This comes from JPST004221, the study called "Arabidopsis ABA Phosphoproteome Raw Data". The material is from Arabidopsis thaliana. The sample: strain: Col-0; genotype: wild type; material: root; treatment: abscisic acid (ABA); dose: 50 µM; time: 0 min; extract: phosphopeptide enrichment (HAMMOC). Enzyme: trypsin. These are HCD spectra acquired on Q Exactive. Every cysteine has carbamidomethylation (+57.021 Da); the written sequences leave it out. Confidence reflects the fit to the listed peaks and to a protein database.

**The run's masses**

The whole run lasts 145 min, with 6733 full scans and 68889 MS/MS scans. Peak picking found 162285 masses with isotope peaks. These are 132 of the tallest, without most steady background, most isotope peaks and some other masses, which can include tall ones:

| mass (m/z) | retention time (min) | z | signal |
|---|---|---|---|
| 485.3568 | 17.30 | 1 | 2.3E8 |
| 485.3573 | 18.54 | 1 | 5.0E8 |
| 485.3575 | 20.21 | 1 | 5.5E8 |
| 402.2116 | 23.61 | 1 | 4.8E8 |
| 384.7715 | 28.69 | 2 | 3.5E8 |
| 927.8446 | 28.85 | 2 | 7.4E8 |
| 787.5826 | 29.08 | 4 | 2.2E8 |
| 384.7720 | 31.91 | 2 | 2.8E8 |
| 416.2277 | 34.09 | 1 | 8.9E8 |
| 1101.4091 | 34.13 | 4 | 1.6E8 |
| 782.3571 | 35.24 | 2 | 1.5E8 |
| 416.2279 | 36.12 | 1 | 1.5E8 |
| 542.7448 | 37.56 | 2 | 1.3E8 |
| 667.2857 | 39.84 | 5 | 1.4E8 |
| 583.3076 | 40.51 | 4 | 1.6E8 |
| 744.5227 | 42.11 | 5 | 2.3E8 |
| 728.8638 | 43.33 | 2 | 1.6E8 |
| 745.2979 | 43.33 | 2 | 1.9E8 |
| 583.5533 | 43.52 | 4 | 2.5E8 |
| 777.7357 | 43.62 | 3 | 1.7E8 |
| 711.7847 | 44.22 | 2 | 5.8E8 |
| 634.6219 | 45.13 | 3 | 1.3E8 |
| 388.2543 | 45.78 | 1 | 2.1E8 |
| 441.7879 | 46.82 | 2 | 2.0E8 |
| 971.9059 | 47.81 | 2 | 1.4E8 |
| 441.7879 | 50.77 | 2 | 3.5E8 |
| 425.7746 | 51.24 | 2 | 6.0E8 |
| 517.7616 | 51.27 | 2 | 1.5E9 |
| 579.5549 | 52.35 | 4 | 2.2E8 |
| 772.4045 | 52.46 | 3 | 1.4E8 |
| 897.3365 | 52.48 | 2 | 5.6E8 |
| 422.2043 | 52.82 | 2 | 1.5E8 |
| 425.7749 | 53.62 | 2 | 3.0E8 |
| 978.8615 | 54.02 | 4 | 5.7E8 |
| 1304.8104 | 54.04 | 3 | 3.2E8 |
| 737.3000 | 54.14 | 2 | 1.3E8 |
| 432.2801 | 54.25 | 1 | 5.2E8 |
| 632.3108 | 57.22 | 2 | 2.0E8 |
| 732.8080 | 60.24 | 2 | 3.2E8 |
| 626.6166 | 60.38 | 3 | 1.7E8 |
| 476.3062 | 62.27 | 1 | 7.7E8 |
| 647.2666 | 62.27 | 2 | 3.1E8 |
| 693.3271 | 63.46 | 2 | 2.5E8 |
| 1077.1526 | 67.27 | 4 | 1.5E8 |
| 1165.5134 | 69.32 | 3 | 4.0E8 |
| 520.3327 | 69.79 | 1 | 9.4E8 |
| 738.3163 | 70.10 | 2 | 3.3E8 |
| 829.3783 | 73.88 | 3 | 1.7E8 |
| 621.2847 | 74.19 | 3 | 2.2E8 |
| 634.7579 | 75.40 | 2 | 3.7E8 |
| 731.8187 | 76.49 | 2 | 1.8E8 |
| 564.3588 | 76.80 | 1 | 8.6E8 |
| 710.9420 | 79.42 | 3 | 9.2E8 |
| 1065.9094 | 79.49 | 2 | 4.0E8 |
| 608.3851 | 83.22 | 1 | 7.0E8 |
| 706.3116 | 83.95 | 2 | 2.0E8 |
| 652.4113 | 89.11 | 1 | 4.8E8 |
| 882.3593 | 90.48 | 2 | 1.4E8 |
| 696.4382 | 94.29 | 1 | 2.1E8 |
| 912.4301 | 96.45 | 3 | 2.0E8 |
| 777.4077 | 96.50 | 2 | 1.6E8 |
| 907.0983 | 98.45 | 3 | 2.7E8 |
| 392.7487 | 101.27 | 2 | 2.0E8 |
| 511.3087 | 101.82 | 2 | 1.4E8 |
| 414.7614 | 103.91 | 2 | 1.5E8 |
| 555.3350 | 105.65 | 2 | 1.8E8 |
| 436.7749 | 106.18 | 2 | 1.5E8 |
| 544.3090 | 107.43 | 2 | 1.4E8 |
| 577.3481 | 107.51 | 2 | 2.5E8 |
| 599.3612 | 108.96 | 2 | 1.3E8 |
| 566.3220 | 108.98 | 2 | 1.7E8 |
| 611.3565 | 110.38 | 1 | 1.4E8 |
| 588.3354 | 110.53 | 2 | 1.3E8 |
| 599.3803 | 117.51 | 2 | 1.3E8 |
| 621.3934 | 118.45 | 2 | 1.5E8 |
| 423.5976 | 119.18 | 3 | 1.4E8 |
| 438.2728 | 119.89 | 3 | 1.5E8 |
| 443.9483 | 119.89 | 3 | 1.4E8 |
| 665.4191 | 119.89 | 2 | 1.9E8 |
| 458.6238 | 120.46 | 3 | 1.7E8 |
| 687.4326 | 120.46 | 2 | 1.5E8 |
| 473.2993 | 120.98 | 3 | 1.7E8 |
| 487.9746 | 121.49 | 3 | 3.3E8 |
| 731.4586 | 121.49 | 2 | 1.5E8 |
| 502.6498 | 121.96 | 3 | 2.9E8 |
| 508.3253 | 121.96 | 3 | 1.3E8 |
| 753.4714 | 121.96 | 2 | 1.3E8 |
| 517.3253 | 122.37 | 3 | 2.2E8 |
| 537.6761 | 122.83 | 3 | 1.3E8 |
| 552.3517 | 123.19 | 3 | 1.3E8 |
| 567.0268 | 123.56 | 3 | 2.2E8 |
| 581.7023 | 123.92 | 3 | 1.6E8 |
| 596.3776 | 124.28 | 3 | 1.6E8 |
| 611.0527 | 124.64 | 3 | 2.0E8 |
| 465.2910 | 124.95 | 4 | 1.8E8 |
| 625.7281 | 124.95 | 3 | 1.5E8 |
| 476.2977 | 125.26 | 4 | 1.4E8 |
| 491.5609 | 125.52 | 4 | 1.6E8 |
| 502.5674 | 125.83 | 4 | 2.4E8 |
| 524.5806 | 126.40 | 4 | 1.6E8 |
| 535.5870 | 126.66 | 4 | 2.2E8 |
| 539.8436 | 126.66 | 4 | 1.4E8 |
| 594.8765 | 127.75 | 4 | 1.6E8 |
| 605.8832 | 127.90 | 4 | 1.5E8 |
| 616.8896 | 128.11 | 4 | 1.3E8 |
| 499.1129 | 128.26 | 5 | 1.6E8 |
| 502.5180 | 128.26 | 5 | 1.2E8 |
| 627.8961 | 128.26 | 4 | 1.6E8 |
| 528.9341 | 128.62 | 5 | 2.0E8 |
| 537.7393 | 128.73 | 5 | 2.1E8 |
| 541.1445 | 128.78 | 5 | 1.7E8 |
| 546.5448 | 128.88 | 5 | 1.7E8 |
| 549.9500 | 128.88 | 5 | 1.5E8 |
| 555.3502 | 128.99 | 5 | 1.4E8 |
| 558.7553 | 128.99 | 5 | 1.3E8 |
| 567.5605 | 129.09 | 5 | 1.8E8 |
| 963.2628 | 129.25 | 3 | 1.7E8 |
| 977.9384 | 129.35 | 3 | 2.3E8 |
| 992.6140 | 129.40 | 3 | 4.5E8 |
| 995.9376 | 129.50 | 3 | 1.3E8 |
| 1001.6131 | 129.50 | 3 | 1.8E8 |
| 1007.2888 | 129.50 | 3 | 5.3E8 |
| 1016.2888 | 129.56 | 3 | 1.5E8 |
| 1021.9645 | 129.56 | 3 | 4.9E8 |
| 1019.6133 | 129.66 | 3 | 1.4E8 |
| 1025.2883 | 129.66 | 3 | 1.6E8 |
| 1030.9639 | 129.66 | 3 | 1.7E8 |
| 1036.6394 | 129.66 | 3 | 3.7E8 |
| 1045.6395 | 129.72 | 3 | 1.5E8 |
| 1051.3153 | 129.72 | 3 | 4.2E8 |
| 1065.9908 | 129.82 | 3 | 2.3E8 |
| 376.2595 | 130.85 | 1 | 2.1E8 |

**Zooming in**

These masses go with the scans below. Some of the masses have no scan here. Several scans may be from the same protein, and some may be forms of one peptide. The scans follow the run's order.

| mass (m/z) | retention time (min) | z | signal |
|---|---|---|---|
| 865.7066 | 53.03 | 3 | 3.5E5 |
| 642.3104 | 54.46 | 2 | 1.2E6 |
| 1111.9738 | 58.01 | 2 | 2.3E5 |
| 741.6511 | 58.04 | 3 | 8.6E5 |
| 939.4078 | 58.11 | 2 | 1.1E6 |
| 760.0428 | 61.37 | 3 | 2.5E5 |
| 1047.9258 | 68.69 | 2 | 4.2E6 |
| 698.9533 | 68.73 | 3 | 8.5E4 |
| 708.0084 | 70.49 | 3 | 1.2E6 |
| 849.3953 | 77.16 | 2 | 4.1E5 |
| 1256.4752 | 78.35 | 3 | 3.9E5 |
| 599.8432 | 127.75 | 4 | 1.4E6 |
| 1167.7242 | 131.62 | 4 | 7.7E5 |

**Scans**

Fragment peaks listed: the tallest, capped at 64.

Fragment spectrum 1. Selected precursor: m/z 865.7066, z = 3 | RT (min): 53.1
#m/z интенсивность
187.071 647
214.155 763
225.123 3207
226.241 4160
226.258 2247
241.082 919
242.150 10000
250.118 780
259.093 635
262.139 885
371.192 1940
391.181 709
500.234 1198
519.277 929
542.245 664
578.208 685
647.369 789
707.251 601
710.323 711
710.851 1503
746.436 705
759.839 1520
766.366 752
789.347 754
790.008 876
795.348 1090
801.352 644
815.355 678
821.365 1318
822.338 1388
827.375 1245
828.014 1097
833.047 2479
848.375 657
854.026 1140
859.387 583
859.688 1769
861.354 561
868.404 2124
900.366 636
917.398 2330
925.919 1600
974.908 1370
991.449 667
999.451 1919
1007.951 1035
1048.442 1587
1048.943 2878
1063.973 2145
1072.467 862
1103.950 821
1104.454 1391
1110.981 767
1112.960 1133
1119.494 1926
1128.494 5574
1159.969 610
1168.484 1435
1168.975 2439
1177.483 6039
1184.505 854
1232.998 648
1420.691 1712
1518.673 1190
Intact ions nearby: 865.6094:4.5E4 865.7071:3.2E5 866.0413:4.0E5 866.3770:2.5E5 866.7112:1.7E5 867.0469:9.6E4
Proposed sequence: LQEEFDGEEPTES[Phospho]YDVKKEDK
Estimated probability: 0.75
Close rivals: LQEEFDGEEPT[Phospho]ESYDVKKEDK (confidence 0.20)
Same sequence; the site is what is uncertain.
Peaks accounted for (first sequence):
m/z 187.07: internal GE
m/z 214.16: a2
m/z 225.12: b2-NH3
m/z 241.08: internal EE-H2O
m/z 242.15: b2
m/z 259.09: internal EE
m/z 262.14: y2
m/z 371.19: b3
m/z 391.18: y3
m/z 500.23: b4
m/z 519.28: y4
m/z 647.37: y5
m/z 710.85: y12-H3PO4^2
m/z 746.44: y6
m/z 759.84: y12^2
m/z 815.36: y13-H2O^2
m/z 828.01: y20^3
m/z 833.05: prec-H3PO4^3
m/z 868.40: y15-H3PO4^2
m/z 917.40: y15^2
m/z 925.92: y16-H3PO4^2
m/z 974.91: y16^2
m/z 999.45: y17-H3PO4^2
m/z 1048.44: y17^2
m/z 1048.94: y17^2 iso1
m/z 1063.97: y18-H3PO4^2
m/z 1103.95: y18-H2O^2
m/z 1104.45: y18-NH3^2
m/z 1112.96: y18^2
m/z 1128.49: y19-H3PO4^2
m/z 1168.48: y19-H2O^2
m/z 1168.98: y19-NH3^2
m/z 1177.48: y19^2
m/z 1233.00: y20-NH3^2
m/z 1420.69: y12-H3PO4
m/z 1518.67: y12

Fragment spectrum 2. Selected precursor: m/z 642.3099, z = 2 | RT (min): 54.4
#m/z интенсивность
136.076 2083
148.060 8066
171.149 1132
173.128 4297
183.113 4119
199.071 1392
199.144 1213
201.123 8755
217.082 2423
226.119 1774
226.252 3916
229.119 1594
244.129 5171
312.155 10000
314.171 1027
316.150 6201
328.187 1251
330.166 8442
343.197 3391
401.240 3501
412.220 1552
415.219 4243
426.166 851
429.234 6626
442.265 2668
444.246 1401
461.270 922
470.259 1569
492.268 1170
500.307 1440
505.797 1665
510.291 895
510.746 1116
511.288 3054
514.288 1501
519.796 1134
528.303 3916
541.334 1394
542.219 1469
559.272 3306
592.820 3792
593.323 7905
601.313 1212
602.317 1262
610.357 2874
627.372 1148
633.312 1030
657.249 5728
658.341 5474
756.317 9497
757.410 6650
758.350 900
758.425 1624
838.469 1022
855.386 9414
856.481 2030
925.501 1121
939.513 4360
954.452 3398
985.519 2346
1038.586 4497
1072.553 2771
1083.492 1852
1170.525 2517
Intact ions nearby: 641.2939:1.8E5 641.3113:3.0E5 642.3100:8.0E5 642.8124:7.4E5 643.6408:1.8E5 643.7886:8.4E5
Proposed sequence: ISEVVVDKS[Phospho]VE
Estimated probability: 0.99
Peaks accounted for:
m/z 148.06: y1
m/z 171.15: internal VV-CO
m/z 173.13: a2
m/z 183.11: b2-H2O
m/z 199.07: internal SE-H2O
m/z 199.14: internal VV
m/z 201.12: b2
m/z 217.08: internal SE
m/z 229.12: y2-H2O
m/z 244.13: internal DK
m/z 312.16: b3-H2O
m/z 314.17: internal VVD
m/z 316.15: y3-H3PO4
m/z 328.19: internal EVV
m/z 330.17: b3
m/z 343.20: internal VDK
m/z 401.24: a4
m/z 415.22: internal SEVV
m/z 429.23: b4
m/z 442.27: internal VVDK
m/z 444.25: y4-H3PO4
m/z 470.26: b9-H3PO4^2
m/z 500.31: a5
m/z 510.29: b5-H2O
m/z 519.80: b10-H3PO4^2
m/z 528.30: b5
m/z 542.22: y4
m/z 559.27: y5-H3PO4
m/z 593.32: prec-H3PO4^2
m/z 627.37: b6
m/z 657.25: y5
m/z 658.34: y6-H3PO4
m/z 756.32: y6
m/z 757.41: y7-H3PO4
m/z 855.39: y7
m/z 856.48: y8-H3PO4
m/z 939.51: b9-H3PO4
m/z 954.45: y8
m/z 985.52: y9-H3PO4
m/z 1038.59: b10-H3PO4
m/z 1072.55: y10-H3PO4
m/z 1083.49: y9
m/z 1170.53: y10

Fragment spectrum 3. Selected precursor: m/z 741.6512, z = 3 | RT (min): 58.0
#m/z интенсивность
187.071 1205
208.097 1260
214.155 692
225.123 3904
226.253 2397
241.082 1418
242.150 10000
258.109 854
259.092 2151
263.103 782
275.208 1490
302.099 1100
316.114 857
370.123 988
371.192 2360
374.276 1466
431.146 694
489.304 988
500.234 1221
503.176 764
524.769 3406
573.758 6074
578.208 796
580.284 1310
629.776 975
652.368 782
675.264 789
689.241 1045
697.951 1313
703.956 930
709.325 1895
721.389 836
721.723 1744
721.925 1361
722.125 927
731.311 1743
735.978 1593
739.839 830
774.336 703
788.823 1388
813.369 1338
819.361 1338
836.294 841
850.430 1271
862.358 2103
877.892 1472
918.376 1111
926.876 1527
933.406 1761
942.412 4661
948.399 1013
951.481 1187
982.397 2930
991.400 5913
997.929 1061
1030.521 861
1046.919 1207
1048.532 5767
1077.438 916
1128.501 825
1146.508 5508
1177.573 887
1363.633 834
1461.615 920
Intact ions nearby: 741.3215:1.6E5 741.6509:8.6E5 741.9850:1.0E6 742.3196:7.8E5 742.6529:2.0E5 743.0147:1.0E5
Proposed sequence: LQEEFDGEEPTES[Phospho]YDVKK
Estimated probability: 0.99
Peaks accounted for:
m/z 187.07: internal GE
m/z 214.16: a2
m/z 225.12: b2-NH3
m/z 241.08: internal EE-H2O
m/z 242.15: b2
m/z 258.11: internal QE
m/z 259.09: internal EE
m/z 263.10: internal FD
m/z 275.21: y2
m/z 302.10: internal DGE
m/z 316.11: internal GEE
m/z 371.19: b3
m/z 374.28: y3
m/z 489.30: y4
m/z 500.23: b4
m/z 524.77: y9-H3PO4^2
m/z 573.76: y9^2
m/z 652.37: y5
m/z 703.96: y17^3
m/z 721.39: y6-H3PO4
m/z 731.31: y12^2
m/z 735.98: prec-NH3^3
m/z 739.84: y13-H3PO4^2
m/z 788.82: y13^2
m/z 813.37: y14-H3PO4^2
m/z 850.43: y7-H3PO4
m/z 862.36: y14^2
m/z 877.89: y15-H3PO4^2
m/z 926.88: y15^2
m/z 942.41: y16-H3PO4^2
m/z 948.40: b8
m/z 951.48: y8-H3PO4
m/z 982.40: y16-H2O^2
m/z 991.40: y16^2
m/z 1046.92: y17-NH3^2
m/z 1048.53: y9-H3PO4
m/z 1077.44: b9
m/z 1128.50: y9-H2O
m/z 1146.51: y9
m/z 1177.57: y10-H3PO4
m/z 1363.63: y12-H3PO4
m/z 1461.62: y12

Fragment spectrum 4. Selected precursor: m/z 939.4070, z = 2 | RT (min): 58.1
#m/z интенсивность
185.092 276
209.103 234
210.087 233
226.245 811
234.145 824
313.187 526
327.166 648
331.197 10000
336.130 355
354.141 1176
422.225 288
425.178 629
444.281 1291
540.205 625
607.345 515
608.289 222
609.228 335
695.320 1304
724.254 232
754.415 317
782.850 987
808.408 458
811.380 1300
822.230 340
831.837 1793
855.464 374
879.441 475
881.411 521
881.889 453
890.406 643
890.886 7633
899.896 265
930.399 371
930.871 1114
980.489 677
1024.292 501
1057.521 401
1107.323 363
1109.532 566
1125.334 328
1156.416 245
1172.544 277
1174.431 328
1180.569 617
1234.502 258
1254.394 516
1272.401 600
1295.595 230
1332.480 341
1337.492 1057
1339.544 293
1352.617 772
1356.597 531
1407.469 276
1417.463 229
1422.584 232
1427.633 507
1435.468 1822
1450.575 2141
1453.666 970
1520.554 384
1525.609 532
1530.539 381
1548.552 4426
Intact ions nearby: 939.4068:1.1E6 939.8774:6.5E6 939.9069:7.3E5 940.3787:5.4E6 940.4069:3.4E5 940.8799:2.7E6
Proposed sequence: ASS[Phospho]VTGDAETAISADSSTK
Estimated probability: 0.90
Close rivals: AS[Phospho]SVTGDAETAISADSSTK (confidence 0.05)
Same sequence; the site is what is uncertain.
Peaks accounted for (first sequence):
m/z 327.17: b4-H3PO4
m/z 422.23: y4
m/z 608.29: y6
m/z 695.32: y7
m/z 808.41: y8
m/z 811.38: y17-H3PO4^2
m/z 879.44: y9
m/z 930.40: prec-H2O^2
m/z 980.49: y10
m/z 1109.53: y11
m/z 1172.54: b13-H3PO4
m/z 1180.57: y12
m/z 1295.60: y13
m/z 1352.62: y14
m/z 1453.67: y15
m/z 1525.61: b16-H2O

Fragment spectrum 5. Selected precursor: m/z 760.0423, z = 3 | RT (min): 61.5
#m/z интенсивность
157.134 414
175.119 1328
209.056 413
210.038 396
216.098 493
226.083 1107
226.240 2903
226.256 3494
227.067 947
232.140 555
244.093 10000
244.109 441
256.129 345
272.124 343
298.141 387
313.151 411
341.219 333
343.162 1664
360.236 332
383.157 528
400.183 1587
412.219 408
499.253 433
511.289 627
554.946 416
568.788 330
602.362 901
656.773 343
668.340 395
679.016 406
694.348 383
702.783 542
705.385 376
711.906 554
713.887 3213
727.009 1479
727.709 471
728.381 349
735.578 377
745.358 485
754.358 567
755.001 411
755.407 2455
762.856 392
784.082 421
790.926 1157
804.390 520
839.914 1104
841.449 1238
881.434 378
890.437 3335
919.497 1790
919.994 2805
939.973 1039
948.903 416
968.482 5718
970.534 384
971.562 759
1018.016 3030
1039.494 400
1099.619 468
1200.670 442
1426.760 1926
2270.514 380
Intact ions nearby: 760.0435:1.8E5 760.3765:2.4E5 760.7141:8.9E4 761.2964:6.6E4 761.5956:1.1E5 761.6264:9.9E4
Proposed sequence: DQVGVTAT[Phospho]PETQQQIELGKR
Estimated probability: 0.99
Peaks accounted for:
m/z 175.12: y1
m/z 216.10: a2
m/z 226.08: b2-H2O
m/z 227.07: b2-NH3
m/z 244.09: b2
m/z 343.16: b3
m/z 360.24: y3
m/z 383.16: b4-NH3
m/z 400.18: b4
m/z 499.25: b5
m/z 602.36: y5
m/z 679.02: y18^3
m/z 713.89: y12^2
m/z 755.41: y13-H3PO4^2
m/z 790.93: y14-H3PO4^2
m/z 804.39: y13^2
m/z 839.91: y14^2
m/z 841.45: y15-H3PO4^2
m/z 881.43: y15-H2O^2
m/z 890.44: y15^2
m/z 919.50: y17-H3PO4^2
m/z 919.99: y17-H3PO4^2 iso1
m/z 939.97: y16^2
m/z 968.48: y17^2
m/z 971.56: y8
m/z 1018.02: y18^2
m/z 1099.62: y9
m/z 1200.67: y10
m/z 1426.76: y12

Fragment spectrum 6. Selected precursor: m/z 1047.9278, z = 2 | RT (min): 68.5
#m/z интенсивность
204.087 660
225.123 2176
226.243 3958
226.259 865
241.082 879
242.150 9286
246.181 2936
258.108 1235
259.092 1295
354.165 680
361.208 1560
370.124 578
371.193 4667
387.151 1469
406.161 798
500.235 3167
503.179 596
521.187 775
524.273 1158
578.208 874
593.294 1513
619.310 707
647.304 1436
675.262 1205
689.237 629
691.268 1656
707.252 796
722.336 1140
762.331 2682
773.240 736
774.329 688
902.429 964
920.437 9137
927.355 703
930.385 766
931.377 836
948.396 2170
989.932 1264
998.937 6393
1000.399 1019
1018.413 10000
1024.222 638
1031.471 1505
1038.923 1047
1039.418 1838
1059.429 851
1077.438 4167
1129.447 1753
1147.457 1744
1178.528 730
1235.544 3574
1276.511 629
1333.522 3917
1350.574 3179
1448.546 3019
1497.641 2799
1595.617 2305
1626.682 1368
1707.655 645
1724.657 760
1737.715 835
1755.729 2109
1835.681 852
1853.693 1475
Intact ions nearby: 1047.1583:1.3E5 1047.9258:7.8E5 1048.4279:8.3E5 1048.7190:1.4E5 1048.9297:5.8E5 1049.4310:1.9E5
Compared with scan 3, the neutral mass is about 128.09 Da lighter. The peaks in common include that scan's b2, b3, b4, b8 and b9. Shifted by that mass: that scan's y3 to 246.18 (y2 here), y4 to 361.21 (y3 here), y5 to 524.27 (y4 here), y9 to 1018.41 (y8 here), y12 to 1333.52 (y11 here).
Proposed sequence: LQEEFDGEEPTES[Phospho]YDVK
Estimated probability: 0.99
Peaks accounted for:
m/z 225.12: b2-NH3
m/z 241.08: internal EE-H2O
m/z 242.15: b2
m/z 246.18: y2
m/z 258.11: internal QE
m/z 259.09: internal EE
m/z 354.17: b3-NH3
m/z 361.21: y3
m/z 371.19: b3
m/z 387.15: internal QEE
m/z 406.16: internal EEF
m/z 500.24: b4
m/z 521.19: internal EEFD
m/z 524.27: y4
m/z 593.29: y5-H3PO4
m/z 619.31: a5
m/z 647.30: b5
m/z 691.27: y5
m/z 722.34: y6-H3PO4
m/z 762.33: b6
m/z 773.24: internal PTES[Phospho]YD
m/z 920.44: y8-H3PO4
m/z 927.36: y15^2
m/z 930.39: b8-H2O
m/z 931.38: b8-NH3
m/z 948.40: b8
m/z 998.94: prec-H3PO4^2
m/z 1000.40: y8-H2O
m/z 1018.41: y8
m/z 1038.92: prec-H2O^2
m/z 1039.42: prec-NH3^2
m/z 1059.43: b9-H2O
m/z 1077.44: b9
m/z 1129.45: y9-H2O
m/z 1147.46: y9
m/z 1178.53: y10-H3PO4
m/z 1235.54: y11-H3PO4
m/z 1333.52: y11
m/z 1350.57: y12-H3PO4
m/z 1448.55: y12
m/z 1497.64: y13-H3PO4
m/z 1595.62: y13
m/z 1626.68: y14-H3PO4
m/z 1724.66: y14
m/z 1755.73: y15-H3PO4
m/z 1835.68: y15-H2O
m/z 1853.69: y15

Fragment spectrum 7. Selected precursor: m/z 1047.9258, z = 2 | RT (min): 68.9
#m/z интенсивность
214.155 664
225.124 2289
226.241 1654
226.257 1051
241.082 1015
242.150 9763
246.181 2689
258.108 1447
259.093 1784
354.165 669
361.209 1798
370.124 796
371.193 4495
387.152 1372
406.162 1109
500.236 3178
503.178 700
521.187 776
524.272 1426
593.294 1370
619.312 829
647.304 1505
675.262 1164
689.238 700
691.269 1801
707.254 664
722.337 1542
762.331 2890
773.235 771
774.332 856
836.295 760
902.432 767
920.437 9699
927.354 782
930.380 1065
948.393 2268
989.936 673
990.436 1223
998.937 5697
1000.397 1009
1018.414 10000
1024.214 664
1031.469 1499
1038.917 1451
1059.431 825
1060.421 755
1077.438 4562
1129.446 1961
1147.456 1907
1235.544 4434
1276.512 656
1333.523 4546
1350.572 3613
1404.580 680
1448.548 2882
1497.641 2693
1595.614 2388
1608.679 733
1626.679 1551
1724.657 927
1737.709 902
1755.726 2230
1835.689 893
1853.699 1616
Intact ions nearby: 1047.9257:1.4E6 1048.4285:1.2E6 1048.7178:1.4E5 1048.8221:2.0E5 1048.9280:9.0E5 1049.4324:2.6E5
The same precursor as scan 6 and at about the same time. Recurring here: that scan's y8, y9, y11, y12, y13, y14, y15 and y15^2.
Proposed sequence: LQEEFDGEEPTES[Phospho]YDVK
Estimated probability: 0.99
Peaks accounted for:
m/z 214.16: a2
m/z 225.12: b2-NH3
m/z 241.08: internal EE-H2O
m/z 242.15: b2
m/z 246.18: y2
m/z 258.11: internal QE
m/z 259.09: internal EE
m/z 354.17: b3-NH3
m/z 361.21: y3
m/z 371.19: b3
m/z 387.15: internal QEE
m/z 406.16: internal EEF
m/z 500.24: b4
m/z 521.19: internal EEFD
m/z 524.27: y4
m/z 593.29: y5-H3PO4
m/z 619.31: a5
m/z 647.30: b5
m/z 691.27: y5
m/z 722.34: y6-H3PO4
m/z 762.33: b6
m/z 773.24: internal PTES[Phospho]YD
m/z 920.44: y8-H3PO4
m/z 927.35: y15^2
m/z 930.38: b8-H2O
m/z 948.39: b8
m/z 998.94: prec-H3PO4^2
m/z 1000.40: y8-H2O
m/z 1018.41: y8
m/z 1038.92: prec-H2O^2
m/z 1059.43: b9-H2O
m/z 1060.42: b9-NH3
m/z 1077.44: b9
m/z 1129.45: y9-H2O
m/z 1147.46: y9
m/z 1235.54: y11-H3PO4
m/z 1333.52: y11
m/z 1350.57: y12-H3PO4
m/z 1404.58: b12
m/z 1448.55: y12
m/z 1497.64: y13-H3PO4
m/z 1595.61: y13
m/z 1626.68: y14-H3PO4
m/z 1724.66: y14
m/z 1755.73: y15-H3PO4
m/z 1835.69: y15-H2O
m/z 1853.70: y15

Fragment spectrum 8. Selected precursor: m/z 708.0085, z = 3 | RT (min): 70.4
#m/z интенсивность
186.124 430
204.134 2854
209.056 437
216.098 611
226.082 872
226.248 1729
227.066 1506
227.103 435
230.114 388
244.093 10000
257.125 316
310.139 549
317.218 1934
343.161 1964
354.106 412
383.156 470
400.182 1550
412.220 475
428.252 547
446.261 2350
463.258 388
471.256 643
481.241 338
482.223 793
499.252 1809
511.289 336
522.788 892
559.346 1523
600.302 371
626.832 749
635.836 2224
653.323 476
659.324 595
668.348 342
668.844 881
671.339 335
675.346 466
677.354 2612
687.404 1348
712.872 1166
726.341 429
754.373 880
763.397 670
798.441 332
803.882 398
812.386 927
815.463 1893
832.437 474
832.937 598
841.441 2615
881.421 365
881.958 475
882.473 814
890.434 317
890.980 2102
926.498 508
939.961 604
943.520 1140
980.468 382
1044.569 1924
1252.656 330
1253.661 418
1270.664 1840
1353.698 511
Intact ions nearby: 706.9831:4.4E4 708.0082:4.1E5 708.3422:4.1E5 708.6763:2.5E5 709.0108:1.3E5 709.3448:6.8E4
Against scan 5, this peptide measures about 156.10 Da lighter. Recurring here: scan 5's b2, b3, b4 and b5. Shifted by that mass: that scan's y3 to 204.13 (y2 here), y5 to 446.26 (y4 here), y8 to 815.46 (y7 here), y9 to 943.52 (y8 here), y10 to 1044.57 (y9 here).
Proposed sequence: DQVGVTAT[Phospho]PETQQQIELGK
Estimated probability: 0.99
Peaks accounted for:
m/z 186.12: y2-H2O
m/z 204.13: y2
m/z 216.10: a2
m/z 226.08: b2-H2O
m/z 227.07: b2-NH3
m/z 227.10: internal PE
m/z 230.11: internal TQ
m/z 244.09: b2
m/z 257.13: internal QQ
m/z 317.22: y3
m/z 343.16: b3
m/z 354.11: internal TAT[Phospho]
m/z 383.16: b4-NH3
m/z 400.18: b4
m/z 428.25: y4-H2O
m/z 446.26: y4
m/z 463.26: y8-H2O^2
m/z 471.26: a5
m/z 481.24: b5-H2O
m/z 482.22: b5-NH3
m/z 499.25: b5
m/z 522.79: y9^2
m/z 559.35: y5
m/z 600.30: b6
m/z 626.83: y11-H2O^2
m/z 635.84: y11^2
m/z 653.32: b7-H2O
m/z 671.34: b7
m/z 675.35: prec-H3PO4^3
m/z 677.35: y12-H3PO4^2
m/z 687.40: y6
m/z 712.87: y13-H3PO4^2
m/z 726.34: y12^2
m/z 754.37: b8-H3PO4
m/z 763.40: y14-H3PO4^2
m/z 798.44: y7-NH3
m/z 812.39: y14^2
m/z 815.46: y7
m/z 841.44: y16-H3PO4^2
m/z 881.42: y16-H2O^2
m/z 890.43: y16^2
m/z 890.98: y17-H3PO4^2
m/z 926.50: y8-NH3
m/z 939.96: y17^2
m/z 943.52: y8
m/z 980.47: b10-H3PO4
m/z 1044.57: y9
m/z 1252.66: y11-H2O
m/z 1253.66: y11-H2O iso1
m/z 1270.66: y11
m/z 1353.70: y12-H3PO4

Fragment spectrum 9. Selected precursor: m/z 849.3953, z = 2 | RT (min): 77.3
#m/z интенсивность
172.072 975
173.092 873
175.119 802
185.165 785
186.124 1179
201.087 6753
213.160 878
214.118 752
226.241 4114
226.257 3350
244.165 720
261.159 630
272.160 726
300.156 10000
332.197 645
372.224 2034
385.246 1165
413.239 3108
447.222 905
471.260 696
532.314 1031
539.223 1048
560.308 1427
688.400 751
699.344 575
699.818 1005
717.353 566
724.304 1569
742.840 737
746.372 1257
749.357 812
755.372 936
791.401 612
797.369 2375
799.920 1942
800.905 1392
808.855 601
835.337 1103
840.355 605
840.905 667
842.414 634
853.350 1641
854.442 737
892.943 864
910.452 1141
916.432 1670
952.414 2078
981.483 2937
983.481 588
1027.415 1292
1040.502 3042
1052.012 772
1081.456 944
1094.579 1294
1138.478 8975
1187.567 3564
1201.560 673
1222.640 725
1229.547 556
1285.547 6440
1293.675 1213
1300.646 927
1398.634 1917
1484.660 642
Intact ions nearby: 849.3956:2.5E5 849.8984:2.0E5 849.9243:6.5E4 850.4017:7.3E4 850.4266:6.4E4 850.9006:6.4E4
Proposed sequence: AEVLFGEVENAS[Phospho]PQK
Estimated probability: 0.99
Peaks accounted for:
m/z 173.09: a2
m/z 185.17: internal VL-CO
m/z 201.09: b2
m/z 213.16: internal VL
m/z 261.16: internal LF
m/z 272.16: a3
m/z 300.16: b3
m/z 372.22: y3
m/z 385.25: a4
m/z 413.24: b4
m/z 447.22: internal LFGE
m/z 532.31: a5
m/z 539.22: y4
m/z 560.31: b5
m/z 699.82: y12^2
m/z 724.30: y6
m/z 746.37: b7
m/z 749.36: y13^2
m/z 755.37: y7-H3PO4
m/z 835.34: y7-H2O
m/z 853.35: y7
m/z 854.44: y8-H3PO4
m/z 952.41: y8
m/z 983.48: y9-H3PO4
m/z 1040.50: y10-H3PO4
m/z 1081.46: y9
m/z 1138.48: y10
m/z 1187.57: y11-H3PO4
m/z 1285.55: y11
m/z 1300.65: y12-H3PO4
m/z 1398.63: y12

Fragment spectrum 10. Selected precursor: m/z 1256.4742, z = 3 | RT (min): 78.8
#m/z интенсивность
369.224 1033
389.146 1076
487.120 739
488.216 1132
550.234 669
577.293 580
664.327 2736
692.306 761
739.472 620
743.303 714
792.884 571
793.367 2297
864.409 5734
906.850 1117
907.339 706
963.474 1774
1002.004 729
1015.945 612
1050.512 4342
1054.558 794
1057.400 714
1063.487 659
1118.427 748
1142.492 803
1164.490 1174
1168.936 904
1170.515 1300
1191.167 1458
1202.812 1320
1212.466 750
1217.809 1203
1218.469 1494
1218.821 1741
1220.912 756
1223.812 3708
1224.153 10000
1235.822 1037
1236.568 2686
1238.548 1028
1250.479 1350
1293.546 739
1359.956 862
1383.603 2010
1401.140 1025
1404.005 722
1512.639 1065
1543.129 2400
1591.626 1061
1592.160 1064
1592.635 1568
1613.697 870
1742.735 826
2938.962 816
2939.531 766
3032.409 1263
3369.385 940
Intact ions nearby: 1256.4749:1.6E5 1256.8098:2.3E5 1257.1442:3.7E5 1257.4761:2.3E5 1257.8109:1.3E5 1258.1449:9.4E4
Proposed sequence: GFS[Phospho]DVS[Phospho]GEENANREEEDETEM[Oxidation]GESVAESSSLDR
Estimated probability: 0.90
Peaks accounted for:
m/z 389.15: b4-H3PO4
m/z 487.12: b4
m/z 488.22: b5-H3PO4
m/z 577.29: y5
m/z 664.33: y6
m/z 692.31: y13^2
m/z 793.37: y7
m/z 864.41: y8
m/z 963.47: y9
m/z 1050.51: y10
m/z 1223.81: prec-H3PO4^3
m/z 1224.15: prec-H3PO4^3 iso1
m/z 1236.57: y12
m/z 1250.48: prec-H2O^3
m/z 1293.55: y23^2
m/z 1383.60: y13
m/z 1512.64: y14
m/z 1591.63: y28^2
m/z 1592.16: y29-H3PO4^2
m/z 1613.70: y15
m/z 1742.74: y16

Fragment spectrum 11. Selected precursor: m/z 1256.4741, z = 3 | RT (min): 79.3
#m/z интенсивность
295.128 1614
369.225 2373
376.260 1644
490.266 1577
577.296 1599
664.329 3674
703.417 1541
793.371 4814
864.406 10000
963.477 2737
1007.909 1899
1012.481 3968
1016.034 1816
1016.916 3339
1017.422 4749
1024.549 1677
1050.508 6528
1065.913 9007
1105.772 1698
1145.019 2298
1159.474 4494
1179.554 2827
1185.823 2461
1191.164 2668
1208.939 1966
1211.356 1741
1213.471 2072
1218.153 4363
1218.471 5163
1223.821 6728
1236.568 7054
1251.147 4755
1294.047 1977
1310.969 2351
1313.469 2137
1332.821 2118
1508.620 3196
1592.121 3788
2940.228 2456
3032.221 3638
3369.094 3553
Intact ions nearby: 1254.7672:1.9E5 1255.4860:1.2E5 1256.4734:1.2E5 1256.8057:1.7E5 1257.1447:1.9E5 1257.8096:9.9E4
Proposed sequence: GFS[Phospho]DVS[Phospho]GEENANREEEDETEM[Oxidation]GESVAESSSLDR
Estimated probability: 0.45
Close rivals: GFSDVS[Phospho]GEENANREEEDET[Phospho]EM[Oxidation]GESVAESSSLDR (confidence 0.25); GFS[Phospho]DVSGEENANREEEDET[Phospho]EM[Oxidation]GESVAESSSLDR (confidence 0.15)
Same sequence; the site is what is uncertain.
Peaks accounted for (first sequence):
m/z 490.27: y4
m/z 577.30: y5
m/z 664.33: y6
m/z 793.37: y7
m/z 864.41: y8
m/z 963.48: y9
m/z 1050.51: y10
m/z 1179.55: y11
m/z 1223.82: prec-H3PO4^3
m/z 1236.57: y12
m/z 2940.23: y26-H2O

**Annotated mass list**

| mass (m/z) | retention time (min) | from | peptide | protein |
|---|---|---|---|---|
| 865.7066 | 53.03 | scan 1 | LQEEFDGEEPTES[Phospho]YDVKKEDK (site uncertain) | At2g04865 |
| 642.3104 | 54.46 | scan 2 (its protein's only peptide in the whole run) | ISEVVVDKS[Phospho]VE | RPS2D (rests on one peptide) |
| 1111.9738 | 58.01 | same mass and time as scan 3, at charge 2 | LQEEFDGEEPTES[Phospho]YDVKK | At2g04865 |
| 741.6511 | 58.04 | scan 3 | LQEEFDGEEPTES[Phospho]YDVKK | At2g04865 |
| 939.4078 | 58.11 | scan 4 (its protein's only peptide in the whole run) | ASS[Phospho]VTGDAETAISADSSTK (site uncertain) | NPF2.7 (rests on one peptide) |
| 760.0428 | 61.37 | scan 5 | DQVGVTAT[Phospho]PETQQQIELGKR | At2g04865 |
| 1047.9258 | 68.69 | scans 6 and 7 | LQEEFDGEEPTES[Phospho]YDVK | At2g04865 |
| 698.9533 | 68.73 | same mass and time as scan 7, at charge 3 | LQEEFDGEEPTES[Phospho]YDVK | At2g04865 |
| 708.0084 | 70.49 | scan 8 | DQVGVTAT[Phospho]PETQQQIELGK | At2g04865 |
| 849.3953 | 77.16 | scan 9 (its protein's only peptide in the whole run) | AEVLFGEVENAS[Phospho]PQK | FH14 (rests on one peptide) |
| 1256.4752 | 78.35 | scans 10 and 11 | GFS[Phospho]DVS[Phospho]GEENANREEEDETEM[Oxidation]GESVAESSSLDR | At2g04865 |
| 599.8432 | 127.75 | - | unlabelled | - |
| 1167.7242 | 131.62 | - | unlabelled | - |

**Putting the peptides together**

- Scans 1, 3, 5, 6, 7, 8, 10 and 11: 6 peptides of Protein MAIN-LIKE 2 (At2g04865, F4IFD0). These scans cover residues 472-491, 595-615 and 627-659 of its 667 residues.